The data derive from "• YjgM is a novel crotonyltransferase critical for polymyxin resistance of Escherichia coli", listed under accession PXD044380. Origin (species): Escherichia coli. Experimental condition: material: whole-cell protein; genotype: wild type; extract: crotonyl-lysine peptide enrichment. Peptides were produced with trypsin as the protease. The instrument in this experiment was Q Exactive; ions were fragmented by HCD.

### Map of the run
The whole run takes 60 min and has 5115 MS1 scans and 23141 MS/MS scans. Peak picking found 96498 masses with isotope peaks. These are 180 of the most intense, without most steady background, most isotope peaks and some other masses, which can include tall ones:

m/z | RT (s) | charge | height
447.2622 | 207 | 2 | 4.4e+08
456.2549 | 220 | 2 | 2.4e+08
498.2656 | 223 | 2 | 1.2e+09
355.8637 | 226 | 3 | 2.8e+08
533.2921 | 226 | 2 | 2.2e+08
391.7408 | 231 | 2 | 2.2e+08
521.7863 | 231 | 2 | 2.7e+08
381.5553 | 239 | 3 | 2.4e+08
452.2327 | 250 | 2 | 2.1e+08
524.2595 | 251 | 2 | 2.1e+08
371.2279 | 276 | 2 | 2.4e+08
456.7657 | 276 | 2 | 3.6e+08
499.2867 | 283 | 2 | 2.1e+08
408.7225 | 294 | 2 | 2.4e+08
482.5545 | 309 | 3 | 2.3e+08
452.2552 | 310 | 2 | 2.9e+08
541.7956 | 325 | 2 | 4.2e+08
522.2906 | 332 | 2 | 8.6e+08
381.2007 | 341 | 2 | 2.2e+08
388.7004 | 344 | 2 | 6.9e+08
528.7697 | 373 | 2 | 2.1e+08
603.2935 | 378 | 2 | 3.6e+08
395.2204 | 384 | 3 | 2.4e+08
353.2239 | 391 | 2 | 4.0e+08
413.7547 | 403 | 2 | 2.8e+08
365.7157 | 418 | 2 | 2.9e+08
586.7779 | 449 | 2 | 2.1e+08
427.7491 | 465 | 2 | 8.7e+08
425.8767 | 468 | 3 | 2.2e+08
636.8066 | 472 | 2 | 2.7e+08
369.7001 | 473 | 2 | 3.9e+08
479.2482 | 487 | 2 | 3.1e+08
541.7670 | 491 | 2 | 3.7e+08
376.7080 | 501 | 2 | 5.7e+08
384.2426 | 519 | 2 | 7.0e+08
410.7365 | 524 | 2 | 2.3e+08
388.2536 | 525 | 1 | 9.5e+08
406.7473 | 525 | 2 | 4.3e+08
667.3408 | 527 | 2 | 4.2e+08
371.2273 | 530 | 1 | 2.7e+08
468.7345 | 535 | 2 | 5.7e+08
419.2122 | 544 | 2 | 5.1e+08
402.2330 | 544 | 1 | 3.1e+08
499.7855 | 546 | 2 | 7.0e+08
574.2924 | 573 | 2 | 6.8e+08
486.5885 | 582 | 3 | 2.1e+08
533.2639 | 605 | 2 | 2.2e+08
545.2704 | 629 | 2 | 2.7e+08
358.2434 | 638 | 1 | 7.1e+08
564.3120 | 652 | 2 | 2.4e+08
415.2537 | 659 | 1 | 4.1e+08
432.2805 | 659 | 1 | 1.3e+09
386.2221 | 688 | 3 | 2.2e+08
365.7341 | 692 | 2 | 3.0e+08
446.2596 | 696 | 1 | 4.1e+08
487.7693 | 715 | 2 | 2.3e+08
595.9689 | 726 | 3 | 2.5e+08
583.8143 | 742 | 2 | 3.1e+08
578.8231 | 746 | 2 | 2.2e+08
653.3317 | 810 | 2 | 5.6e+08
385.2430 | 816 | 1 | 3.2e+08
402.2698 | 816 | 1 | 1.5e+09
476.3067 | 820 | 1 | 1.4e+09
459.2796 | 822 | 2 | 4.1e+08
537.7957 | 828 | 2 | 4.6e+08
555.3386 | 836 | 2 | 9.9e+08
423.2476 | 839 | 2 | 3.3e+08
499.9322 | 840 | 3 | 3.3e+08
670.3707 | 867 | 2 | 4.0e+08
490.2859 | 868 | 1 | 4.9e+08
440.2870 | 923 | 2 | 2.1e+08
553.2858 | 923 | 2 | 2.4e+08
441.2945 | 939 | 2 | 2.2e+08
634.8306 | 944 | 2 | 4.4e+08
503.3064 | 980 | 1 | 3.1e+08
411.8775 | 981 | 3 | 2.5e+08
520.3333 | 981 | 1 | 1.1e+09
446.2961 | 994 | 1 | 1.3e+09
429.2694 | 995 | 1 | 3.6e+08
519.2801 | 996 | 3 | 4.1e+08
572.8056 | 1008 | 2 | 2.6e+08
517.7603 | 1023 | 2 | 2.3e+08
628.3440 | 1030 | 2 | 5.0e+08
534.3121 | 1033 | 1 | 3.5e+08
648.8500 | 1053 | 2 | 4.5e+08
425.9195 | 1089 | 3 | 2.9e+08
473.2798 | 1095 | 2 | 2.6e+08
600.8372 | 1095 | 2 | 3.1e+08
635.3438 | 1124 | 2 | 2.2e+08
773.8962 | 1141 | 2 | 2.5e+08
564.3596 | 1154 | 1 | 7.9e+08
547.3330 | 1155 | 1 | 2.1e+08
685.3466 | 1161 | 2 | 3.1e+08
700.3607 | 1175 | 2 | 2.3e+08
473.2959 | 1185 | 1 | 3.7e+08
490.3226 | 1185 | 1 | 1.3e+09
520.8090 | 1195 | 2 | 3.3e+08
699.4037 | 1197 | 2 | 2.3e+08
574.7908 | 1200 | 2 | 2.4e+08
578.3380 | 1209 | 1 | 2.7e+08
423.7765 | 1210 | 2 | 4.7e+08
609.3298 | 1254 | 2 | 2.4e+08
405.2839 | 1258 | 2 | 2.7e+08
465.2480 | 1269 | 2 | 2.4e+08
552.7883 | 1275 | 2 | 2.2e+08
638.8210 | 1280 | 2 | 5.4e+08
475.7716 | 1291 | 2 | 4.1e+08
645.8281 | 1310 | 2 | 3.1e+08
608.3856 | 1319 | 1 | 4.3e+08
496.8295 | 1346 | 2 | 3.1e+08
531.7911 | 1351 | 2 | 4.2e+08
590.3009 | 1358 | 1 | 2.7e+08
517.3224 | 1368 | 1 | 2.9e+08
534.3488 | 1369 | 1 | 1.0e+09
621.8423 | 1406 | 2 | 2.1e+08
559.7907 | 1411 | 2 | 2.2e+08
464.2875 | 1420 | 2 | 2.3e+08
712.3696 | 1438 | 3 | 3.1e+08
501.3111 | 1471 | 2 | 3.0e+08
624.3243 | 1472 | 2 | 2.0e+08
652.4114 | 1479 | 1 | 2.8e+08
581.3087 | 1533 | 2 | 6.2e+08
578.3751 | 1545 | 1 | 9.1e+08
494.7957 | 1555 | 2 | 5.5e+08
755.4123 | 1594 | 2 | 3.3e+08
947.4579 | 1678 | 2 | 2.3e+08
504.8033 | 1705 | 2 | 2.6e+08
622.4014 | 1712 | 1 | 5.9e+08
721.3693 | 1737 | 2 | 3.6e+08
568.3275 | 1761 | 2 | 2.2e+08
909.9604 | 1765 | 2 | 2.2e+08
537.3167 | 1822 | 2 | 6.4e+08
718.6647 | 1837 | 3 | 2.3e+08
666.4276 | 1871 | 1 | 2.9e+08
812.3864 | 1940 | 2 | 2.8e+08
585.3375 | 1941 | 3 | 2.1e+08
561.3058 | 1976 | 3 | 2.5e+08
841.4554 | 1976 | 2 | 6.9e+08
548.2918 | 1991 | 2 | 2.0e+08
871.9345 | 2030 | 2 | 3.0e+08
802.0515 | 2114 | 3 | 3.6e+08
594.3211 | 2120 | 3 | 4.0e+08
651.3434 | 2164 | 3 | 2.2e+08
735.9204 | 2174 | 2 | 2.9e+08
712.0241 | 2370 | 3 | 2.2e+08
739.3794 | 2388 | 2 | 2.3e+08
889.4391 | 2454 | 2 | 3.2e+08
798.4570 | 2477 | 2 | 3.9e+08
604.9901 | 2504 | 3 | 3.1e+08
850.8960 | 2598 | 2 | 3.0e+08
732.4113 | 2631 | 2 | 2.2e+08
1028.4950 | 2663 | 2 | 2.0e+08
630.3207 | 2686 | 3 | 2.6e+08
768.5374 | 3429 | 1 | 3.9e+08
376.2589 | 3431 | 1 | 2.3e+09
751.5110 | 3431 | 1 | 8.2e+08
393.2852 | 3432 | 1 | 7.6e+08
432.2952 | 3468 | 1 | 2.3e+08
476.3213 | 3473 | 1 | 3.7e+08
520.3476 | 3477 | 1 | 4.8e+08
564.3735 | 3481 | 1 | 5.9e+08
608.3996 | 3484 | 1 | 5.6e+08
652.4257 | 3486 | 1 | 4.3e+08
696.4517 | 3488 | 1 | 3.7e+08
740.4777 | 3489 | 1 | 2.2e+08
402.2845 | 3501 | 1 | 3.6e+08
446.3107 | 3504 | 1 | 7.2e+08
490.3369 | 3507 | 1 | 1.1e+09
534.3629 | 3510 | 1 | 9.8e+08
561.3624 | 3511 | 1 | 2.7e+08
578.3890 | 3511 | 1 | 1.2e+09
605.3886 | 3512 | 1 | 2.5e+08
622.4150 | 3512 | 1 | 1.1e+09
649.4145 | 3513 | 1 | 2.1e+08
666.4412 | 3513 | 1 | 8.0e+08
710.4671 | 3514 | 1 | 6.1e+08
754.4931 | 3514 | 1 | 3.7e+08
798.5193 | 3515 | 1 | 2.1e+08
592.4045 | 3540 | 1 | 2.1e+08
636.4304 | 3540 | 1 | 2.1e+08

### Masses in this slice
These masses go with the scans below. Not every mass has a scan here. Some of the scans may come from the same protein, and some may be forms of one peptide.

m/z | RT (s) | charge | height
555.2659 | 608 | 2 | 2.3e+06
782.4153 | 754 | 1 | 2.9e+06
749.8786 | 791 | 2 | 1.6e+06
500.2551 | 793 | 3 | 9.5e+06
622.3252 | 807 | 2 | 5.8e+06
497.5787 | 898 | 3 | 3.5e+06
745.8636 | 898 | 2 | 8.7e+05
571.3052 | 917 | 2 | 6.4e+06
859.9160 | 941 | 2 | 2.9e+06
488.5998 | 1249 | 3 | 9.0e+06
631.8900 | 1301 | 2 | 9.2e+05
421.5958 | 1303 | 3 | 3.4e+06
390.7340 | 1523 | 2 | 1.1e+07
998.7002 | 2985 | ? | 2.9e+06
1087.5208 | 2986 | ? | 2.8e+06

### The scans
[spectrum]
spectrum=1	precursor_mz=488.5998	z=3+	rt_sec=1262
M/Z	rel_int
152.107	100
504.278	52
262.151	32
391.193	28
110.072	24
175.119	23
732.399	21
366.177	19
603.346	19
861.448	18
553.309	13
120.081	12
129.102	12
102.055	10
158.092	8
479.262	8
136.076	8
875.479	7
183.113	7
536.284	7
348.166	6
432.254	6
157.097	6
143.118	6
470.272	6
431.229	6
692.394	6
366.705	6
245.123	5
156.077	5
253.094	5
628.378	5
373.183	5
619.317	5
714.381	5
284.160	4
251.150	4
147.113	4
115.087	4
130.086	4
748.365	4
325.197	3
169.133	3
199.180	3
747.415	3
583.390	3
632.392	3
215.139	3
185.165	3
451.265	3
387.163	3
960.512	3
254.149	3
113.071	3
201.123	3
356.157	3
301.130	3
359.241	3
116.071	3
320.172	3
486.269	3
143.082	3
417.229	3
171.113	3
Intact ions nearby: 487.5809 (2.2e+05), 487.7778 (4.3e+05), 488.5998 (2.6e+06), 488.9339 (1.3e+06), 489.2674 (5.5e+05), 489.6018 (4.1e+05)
Possible sequences:
#1 LDHLGK[Crotonyl]EVLESR (99%)
Fragment assignments:
102.055,imm. E
110.072,imm. H
143.118,internal LG-CO
158.092,y1-NH3
171.113,internal LG
175.119,y1
201.123,a2
245.123,y2-NH3
251.150,internal HL
253.094,internal DH
254.149,internal GK[Crotonyl]
262.151,y2
348.166,b3-H2O
366.177,b3
366.705,b6 2+
373.183,y3-H2O
391.193,y3
431.229,b7 2+
451.265,a4
479.262,b4
486.269,y4-H2O
504.278,y4
536.284,b5
603.346,y5
732.399,b6
861.448,b7
960.512,b8

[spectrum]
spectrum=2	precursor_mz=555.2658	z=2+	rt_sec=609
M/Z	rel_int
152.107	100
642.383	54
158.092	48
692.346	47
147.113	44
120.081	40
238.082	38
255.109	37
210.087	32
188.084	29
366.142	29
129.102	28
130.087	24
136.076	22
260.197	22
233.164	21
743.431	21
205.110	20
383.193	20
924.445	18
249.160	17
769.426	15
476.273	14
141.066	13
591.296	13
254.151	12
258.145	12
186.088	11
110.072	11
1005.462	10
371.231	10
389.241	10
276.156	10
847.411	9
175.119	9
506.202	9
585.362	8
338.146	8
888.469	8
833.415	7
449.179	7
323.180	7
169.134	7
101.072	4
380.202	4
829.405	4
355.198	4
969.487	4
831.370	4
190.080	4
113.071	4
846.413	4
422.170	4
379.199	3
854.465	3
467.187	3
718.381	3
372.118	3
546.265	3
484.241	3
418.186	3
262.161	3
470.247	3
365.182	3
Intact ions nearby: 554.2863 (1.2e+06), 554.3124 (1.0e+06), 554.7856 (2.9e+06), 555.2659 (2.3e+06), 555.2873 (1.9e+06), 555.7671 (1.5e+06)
Possible sequences: not identified

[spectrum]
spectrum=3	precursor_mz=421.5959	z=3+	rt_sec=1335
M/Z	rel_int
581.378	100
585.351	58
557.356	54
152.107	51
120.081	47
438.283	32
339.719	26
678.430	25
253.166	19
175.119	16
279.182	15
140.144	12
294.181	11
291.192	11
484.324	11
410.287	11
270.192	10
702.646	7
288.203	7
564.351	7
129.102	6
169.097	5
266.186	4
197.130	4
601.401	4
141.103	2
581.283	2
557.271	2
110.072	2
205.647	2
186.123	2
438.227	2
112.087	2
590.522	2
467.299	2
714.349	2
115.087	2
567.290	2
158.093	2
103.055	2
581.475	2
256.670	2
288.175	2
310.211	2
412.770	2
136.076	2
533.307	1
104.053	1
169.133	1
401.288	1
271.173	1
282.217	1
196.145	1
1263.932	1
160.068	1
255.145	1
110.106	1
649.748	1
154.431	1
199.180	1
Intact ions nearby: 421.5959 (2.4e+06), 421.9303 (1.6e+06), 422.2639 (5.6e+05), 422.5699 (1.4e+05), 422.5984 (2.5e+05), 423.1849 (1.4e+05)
Possible sequences:
#1 LRPAFPPK[Crotonyl]IR (99%)
Fragment assignments:
112.087,imm. R-NH3
120.081,imm. F
141.103,internal PA-CO
158.093,y1-NH3
169.097,internal PA
175.119,y1
253.166,b2-NH3
266.186,internal PK[Crotonyl]-CO
270.192,b2
271.173,y2-NH3
282.217,internal K[Crotonyl]I-CO
288.203,y2
291.192,y4 2+
294.181,internal PK[Crotonyl]
310.211,internal K[Crotonyl]I
339.719,y5 2+
410.287,a4
438.283,b4
467.299,y3-NH3
484.324,y3
557.356,a5
564.351,y4-NH3
581.378,y4
585.351,b5
678.430,y5

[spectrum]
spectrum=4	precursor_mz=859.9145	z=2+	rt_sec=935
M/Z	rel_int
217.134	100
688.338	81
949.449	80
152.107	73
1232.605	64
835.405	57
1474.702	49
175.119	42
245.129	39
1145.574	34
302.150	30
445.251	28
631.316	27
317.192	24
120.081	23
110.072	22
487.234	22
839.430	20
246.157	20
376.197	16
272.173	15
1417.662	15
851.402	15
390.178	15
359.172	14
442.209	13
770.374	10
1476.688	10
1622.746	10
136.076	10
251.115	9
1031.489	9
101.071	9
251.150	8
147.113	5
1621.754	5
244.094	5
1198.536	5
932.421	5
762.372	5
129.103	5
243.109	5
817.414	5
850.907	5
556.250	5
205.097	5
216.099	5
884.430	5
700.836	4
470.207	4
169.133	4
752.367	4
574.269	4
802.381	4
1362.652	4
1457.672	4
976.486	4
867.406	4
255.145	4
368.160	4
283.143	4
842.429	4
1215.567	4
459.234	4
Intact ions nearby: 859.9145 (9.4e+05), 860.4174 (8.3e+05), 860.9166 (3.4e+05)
Possible sequences:
#1 PFGGQSK[Crotonyl]NFGGEQAAR (90%)
Fragment assignments:
101.071,imm. Q
120.081,imm. F
175.119,y1
205.097,internal FG
216.099,internal QS
217.134,a2
243.109,internal GGQ
244.094,internal GGE
245.129,b2
246.157,y2
302.150,b3
317.192,y3
359.172,b4
390.178,internal FGGQ
445.251,y4
459.234,a5
470.207,b5-NH3
487.234,b5
556.250,b6-H2O
574.269,b6
631.316,y6
688.338,y7
700.836,y13-NH3 2+
752.367,b7-H2O
770.374,b7
802.381,y15-H2O 2+
835.405,y8
850.907,p-H2O 2+
851.402,p-NH3 2+
867.406,b8-NH3
884.430,b8
932.421,y9-NH3
949.449,y9
1031.489,b9
1145.574,y10
1215.567,y11-NH3
1232.605,y11
1457.672,y14-NH3
1474.702,y14
1621.754,y15
1622.746,y15 iso1

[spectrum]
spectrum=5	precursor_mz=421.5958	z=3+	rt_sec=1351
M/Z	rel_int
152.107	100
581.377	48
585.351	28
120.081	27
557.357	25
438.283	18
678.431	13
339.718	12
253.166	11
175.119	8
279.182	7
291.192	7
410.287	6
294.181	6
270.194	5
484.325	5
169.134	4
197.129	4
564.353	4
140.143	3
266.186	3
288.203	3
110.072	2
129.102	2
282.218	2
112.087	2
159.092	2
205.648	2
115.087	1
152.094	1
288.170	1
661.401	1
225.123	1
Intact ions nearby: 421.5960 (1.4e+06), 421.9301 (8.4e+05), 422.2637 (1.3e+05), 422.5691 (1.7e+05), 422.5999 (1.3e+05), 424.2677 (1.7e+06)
The same precursor as scan 3 and at about the same time. Shared peaks include scan 3's b5, y1, y2, y3, y4, y4 2+, y5 and y5 2+.
Possible sequences:
#1 LRPAFPPK[Crotonyl]IR (99%)
Fragment assignments:
112.087,imm. R-NH3
120.081,imm. F
175.119,y1
253.166,b2-NH3
266.186,internal PK[Crotonyl]-CO
270.194,b2
288.203,y2
291.192,y4 2+
294.181,internal PK[Crotonyl]
339.718,y5 2+
410.287,a4
438.283,b4
484.325,y3
557.357,a5
564.353,y4-NH3
581.377,y4
585.351,b5
661.401,y5-NH3
678.431,y5

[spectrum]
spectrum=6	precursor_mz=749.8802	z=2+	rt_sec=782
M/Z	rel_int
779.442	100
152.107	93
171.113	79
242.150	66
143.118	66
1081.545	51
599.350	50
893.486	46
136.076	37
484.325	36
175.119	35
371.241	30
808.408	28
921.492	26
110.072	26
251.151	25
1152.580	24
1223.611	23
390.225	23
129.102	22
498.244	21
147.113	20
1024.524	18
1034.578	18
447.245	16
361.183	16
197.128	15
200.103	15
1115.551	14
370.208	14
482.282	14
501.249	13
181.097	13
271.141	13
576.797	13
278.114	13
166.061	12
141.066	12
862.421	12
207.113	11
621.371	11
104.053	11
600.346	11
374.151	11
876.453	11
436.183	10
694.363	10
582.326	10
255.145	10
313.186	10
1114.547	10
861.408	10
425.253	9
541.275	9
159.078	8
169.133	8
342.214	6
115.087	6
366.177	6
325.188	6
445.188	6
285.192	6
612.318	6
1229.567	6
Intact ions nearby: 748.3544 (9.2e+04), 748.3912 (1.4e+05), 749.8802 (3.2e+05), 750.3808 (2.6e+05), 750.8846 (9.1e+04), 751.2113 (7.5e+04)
Possible sequences:
#1 GEGGYLLNK[Crotonyl]HGER via the M+1 peak (75%)
Fragment assignments:
110.072,imm. H
136.076,imm. Y
159.078,a2
175.119,y1
361.183,y3
498.244,y4
694.363,y5
808.408,y6
921.492,y7
1034.578,y8

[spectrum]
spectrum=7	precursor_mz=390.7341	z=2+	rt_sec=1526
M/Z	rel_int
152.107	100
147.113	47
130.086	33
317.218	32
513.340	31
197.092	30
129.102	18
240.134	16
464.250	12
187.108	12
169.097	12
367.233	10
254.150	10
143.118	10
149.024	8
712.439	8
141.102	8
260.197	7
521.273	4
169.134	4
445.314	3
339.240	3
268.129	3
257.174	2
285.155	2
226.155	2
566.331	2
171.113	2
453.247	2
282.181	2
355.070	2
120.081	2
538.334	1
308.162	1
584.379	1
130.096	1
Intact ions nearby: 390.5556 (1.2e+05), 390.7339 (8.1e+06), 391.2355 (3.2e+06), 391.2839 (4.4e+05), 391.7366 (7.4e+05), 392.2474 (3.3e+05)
Possible sequences: unknown

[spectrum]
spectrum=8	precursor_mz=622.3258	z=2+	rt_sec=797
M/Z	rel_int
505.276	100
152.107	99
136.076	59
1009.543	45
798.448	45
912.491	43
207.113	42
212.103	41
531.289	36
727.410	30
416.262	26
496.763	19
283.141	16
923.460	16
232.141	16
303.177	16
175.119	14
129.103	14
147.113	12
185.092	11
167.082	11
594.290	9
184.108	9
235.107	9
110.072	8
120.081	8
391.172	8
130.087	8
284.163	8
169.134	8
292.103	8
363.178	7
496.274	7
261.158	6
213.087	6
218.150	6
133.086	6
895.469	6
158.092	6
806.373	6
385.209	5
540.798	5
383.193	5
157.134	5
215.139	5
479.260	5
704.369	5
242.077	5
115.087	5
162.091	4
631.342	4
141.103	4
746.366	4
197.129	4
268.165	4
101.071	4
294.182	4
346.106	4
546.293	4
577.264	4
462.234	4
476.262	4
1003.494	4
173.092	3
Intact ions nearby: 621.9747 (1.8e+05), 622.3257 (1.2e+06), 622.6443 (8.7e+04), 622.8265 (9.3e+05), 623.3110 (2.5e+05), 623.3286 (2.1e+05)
Possible sequences:
#1 YAPNAK[Crotonyl]DLAGR (99%)
Fragment assignments:
136.076,imm. Y
158.092,y1-NH3
175.119,y1
184.108,internal PN-CO
207.113,a2
212.103,internal PN
232.141,y2
235.107,b2
268.165,internal AK[Crotonyl]
283.141,internal APN
303.177,y3
383.193,internal AK[Crotonyl]D
416.262,y4
462.234,b8-H2O 2+
479.260,internal PNAK[Crotonyl]
496.274,y9-H2O 2+
496.763,y9-NH3 2+
505.276,y9 2+
531.289,y5
540.798,y10 2+
594.290,internal PNAK[Crotonyl]D
727.410,y6
798.448,y7
895.469,y8-NH3
912.491,y8
923.460,b8-H2O
1009.543,y9

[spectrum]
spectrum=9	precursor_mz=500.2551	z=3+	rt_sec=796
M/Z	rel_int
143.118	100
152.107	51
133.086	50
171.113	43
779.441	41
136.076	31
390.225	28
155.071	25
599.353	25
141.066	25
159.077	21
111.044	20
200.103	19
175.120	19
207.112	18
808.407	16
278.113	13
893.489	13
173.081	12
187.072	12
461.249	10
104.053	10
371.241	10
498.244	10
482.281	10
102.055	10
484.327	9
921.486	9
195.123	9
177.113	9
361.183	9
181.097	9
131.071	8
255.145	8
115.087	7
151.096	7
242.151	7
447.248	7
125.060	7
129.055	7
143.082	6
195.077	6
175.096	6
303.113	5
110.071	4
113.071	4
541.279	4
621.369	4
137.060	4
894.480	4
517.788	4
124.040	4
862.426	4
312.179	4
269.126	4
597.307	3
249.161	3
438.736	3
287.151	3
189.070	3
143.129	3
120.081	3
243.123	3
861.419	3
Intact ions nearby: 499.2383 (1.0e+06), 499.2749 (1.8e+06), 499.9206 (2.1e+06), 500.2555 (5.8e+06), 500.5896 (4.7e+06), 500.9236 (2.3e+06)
Possible sequences:
#1 GEGGYLLNK[Crotonyl]HGER via the M+1 peak (75%)
Fragment assignments:
102.055,imm. E
110.071,imm. H
136.076,imm. Y
159.077,a2
175.120,y1
181.097,y3 2+
187.072,b2
361.183,y3
461.249,y7 2+
498.244,y4
517.788,y8 2+
808.407,y6
921.486,y7

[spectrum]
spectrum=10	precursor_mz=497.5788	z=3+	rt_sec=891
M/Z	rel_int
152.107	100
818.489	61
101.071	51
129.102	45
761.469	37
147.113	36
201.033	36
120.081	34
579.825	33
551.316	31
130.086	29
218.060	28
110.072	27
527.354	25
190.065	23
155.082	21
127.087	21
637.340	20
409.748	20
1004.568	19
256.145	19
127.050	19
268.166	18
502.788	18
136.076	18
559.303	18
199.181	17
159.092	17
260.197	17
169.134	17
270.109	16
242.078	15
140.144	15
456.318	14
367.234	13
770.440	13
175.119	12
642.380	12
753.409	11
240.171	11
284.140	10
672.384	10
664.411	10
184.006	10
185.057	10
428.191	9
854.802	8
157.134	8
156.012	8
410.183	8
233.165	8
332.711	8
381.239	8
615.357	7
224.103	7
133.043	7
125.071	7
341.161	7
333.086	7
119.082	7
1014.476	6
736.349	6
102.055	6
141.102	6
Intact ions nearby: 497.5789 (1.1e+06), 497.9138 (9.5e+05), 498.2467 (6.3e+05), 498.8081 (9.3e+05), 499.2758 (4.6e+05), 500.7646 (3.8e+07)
Possible sequences:
#1 GC[Carbamidomethyl]DGPWGPHAK[Crotonyl]LK (99%)
Fragment assignments:
110.072,imm. H
127.087,internal GP-CO
129.102,y1-H2O
130.086,y1-NH3
133.043,imm. C(cam)
147.113,y1
155.082,internal GP
159.092,imm. W
190.065,a2
218.060,b2
240.171,internal AK[Crotonyl]-CO
256.145,internal PW-CO
260.197,y2
268.166,internal AK[Crotonyl]
270.109,internal DGP
284.140,internal PW
332.711,y5 2+
333.086,b3
341.161,internal GPW
381.239,y6 2+
409.748,y7 2+
456.318,y3
502.788,y8 2+
527.354,y4
551.316,y9 2+
579.825,y10 2+
637.340,y11 2+
664.411,y5
761.469,y6
818.489,y7
1004.568,y8

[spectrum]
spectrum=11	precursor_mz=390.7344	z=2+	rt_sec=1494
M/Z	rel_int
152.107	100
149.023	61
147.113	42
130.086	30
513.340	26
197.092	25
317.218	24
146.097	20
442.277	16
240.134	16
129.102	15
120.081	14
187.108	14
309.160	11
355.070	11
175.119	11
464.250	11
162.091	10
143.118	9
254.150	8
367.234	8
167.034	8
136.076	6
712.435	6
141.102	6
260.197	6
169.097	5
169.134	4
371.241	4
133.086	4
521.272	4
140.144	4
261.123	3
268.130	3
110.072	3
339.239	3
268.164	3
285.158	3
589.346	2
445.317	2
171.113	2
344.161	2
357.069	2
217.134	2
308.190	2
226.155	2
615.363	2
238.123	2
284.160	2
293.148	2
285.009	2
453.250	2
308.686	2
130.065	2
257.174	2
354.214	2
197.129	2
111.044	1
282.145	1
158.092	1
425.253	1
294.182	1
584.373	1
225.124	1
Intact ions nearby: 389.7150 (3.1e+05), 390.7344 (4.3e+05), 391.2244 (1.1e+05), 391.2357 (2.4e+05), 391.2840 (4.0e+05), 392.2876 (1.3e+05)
Possible sequences: unassigned

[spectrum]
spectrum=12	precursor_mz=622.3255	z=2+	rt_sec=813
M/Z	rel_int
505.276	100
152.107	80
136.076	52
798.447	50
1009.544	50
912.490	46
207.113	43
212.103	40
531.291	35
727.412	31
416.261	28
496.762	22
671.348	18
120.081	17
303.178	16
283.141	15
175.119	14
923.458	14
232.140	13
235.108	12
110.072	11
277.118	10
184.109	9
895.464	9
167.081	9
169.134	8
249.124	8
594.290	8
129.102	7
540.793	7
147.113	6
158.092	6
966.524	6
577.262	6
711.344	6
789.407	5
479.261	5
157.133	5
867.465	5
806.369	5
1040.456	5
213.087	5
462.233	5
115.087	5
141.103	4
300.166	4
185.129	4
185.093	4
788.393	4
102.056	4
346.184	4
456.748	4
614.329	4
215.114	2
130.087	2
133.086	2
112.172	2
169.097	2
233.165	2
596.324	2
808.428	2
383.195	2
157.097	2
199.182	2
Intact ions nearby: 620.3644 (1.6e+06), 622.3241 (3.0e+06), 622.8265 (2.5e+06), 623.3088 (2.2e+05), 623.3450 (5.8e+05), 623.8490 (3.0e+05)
Same precursor as scan 8 and at about the same time. The peaks in common include that scan's y4, y5, y6, y7, y8, y9, y9 2+ and y10 2+.
Possible sequences:
#1 YAPNAK[Crotonyl]DLAGR (99%)
Fragment assignments:
136.076,imm. Y
141.103,internal AP-CO
157.133,internal LA-CO
158.092,y1-NH3
169.097,internal AP
175.119,y1
184.109,internal PN-CO
185.129,internal LA
207.113,a2
212.103,internal PN
215.114,y2-NH3
232.140,y2
235.108,b2
283.141,internal APN
303.178,y3
383.195,internal AK[Crotonyl]D
416.261,y4
456.748,y8 2+
462.233,b8-H2O 2+
479.261,internal PNAK[Crotonyl]
496.762,y9-NH3 2+
505.276,y9 2+
531.291,y5
540.793,y10 2+
594.290,internal PNAK[Crotonyl]D
727.412,y6
798.447,y7
895.464,y8-NH3
912.490,y8
923.458,b8-H2O
1009.544,y9

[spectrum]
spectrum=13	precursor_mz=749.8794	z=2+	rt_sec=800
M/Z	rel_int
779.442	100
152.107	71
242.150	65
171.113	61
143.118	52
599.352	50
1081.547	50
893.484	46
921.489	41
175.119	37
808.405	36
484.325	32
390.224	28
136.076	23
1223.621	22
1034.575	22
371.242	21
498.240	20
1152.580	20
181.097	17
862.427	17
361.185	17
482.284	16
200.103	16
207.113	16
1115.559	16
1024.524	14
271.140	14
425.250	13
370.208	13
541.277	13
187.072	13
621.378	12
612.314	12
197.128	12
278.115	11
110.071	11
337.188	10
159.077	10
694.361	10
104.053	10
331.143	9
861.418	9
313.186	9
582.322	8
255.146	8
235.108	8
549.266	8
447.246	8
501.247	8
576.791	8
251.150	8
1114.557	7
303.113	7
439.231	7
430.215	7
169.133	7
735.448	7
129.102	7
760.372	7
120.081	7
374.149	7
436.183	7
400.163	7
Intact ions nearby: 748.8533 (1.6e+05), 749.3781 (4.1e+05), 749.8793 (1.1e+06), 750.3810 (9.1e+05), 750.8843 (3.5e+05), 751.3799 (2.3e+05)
Possible sequences:
#1 GEGGYLLNK[Crotonyl]HGER via the M+1 peak (90%)
Fragment assignments:
110.071,imm. H
136.076,imm. Y
159.077,a2
175.119,y1
187.072,b2
361.185,y3
498.240,y4
694.361,y5
808.405,y6
921.489,y7
1034.575,y8

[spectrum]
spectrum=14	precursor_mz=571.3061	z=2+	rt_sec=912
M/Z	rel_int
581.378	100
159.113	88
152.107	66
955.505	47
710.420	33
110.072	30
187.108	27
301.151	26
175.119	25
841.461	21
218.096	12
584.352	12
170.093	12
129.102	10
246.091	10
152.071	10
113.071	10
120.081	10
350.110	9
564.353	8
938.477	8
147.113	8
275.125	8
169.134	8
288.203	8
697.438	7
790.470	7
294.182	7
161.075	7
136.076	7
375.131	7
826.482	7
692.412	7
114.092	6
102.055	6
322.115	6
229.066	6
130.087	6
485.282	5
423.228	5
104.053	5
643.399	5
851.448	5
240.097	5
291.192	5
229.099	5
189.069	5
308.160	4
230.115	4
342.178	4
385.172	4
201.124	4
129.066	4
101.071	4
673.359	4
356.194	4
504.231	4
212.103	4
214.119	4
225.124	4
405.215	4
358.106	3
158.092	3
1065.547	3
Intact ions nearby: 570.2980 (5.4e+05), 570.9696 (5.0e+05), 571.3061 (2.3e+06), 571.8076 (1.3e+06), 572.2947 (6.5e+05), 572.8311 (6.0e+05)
Possible sequences:
#1 SVNMEPK[Crotonyl]LR (90%)
Fragment assignments:
102.055,imm. E
104.053,imm. M
158.092,y1-NH3
159.113,a2
175.119,y1
187.108,b2
214.119,internal VN
218.096,internal NM-CO
246.091,internal NM
288.203,y2
291.192,y4 2+
294.182,internal PK[Crotonyl]
301.151,b3
375.131,internal NME
405.215,internal EPK[Crotonyl]-H2O
423.228,internal EPK[Crotonyl]
564.353,y4-NH3
581.378,y4
692.412,y5-H2O
710.420,y5
841.461,y6
938.477,y7-NH3
955.505,y7

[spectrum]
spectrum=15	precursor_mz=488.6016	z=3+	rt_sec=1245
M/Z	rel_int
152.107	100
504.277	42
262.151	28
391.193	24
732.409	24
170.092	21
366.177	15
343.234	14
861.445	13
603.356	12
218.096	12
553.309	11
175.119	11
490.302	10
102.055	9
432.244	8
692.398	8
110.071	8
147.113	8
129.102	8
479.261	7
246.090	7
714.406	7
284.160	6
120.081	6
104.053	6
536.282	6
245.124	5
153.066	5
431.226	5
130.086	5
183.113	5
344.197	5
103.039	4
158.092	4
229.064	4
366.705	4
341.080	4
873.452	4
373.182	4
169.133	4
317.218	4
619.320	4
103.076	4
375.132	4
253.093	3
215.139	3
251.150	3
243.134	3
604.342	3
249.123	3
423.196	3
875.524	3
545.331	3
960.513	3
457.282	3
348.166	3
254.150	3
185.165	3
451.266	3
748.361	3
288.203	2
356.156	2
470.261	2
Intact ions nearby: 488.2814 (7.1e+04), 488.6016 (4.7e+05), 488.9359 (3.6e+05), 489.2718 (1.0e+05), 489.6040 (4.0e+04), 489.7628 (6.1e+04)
Same precursor as scan 1 and at about the same time. Shared peaks include scan 1's b6 2+, b7, b7 2+, b8, y1, y2, y3 and y4.
Possible sequences:
#1 LDHLGK[Crotonyl]EVLESR (99%)
Fragment assignments:
102.055,imm. E
110.071,imm. H
158.092,y1-NH3
175.119,y1
215.139,internal LE-CO
243.134,internal LE
245.124,y2-NH3
251.150,internal HL
253.093,internal DH
254.150,internal GK[Crotonyl]
262.151,y2
348.166,b3-H2O
366.177,b3
366.705,b6 2+
373.182,y3-H2O
391.193,y3
423.196,internal DHLG
431.226,b7 2+
451.266,a4
479.261,b4
504.277,y4
536.282,b5
732.409,b6
861.445,b7
960.513,b8

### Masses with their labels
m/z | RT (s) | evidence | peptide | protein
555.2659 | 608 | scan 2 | unassigned | -
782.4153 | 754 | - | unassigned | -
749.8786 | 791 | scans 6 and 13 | GEGGYLLNK[Crotonyl]HGER via the M+1 peak | sdhA
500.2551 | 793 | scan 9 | GEGGYLLNK[Crotonyl]HGER via the M+1 peak (uncertain) | sdhA, if the peptide is right
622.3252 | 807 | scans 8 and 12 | YAPNAK[Crotonyl]DLAGR | sdhA
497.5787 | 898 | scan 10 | GC[Carbamidomethyl]DGPWGPHAK[Crotonyl]LK | sdhA
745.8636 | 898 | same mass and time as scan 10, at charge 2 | GC[Carbamidomethyl]DGPWGPHAK[Crotonyl]LK | sdhA
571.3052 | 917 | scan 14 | SVNMEPK[Crotonyl]LR | sdhA
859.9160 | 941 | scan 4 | PFGGQSK[Crotonyl]NFGGEQAAR | sdhA
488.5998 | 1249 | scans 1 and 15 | LDHLGK[Crotonyl]EVLESR | sdhA
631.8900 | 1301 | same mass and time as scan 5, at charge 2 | LRPAFPPK[Crotonyl]IR | sdhA
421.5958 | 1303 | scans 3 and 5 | LRPAFPPK[Crotonyl]IR | sdhA
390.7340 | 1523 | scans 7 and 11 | unassigned | -
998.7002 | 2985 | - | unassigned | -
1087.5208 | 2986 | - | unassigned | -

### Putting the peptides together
- Scans 1, 3, 4, 5, 8, 10, 12, 13, 14 and 15: 7 peptides of Succinate dehydrogenase flavoprotein subunit (sdhA, P0AC43). These scans cover residues 118-133, 259-271, 276-286, 302-326 and 570-586 of its 588 residues. Scans 6 and 9 may belong here too.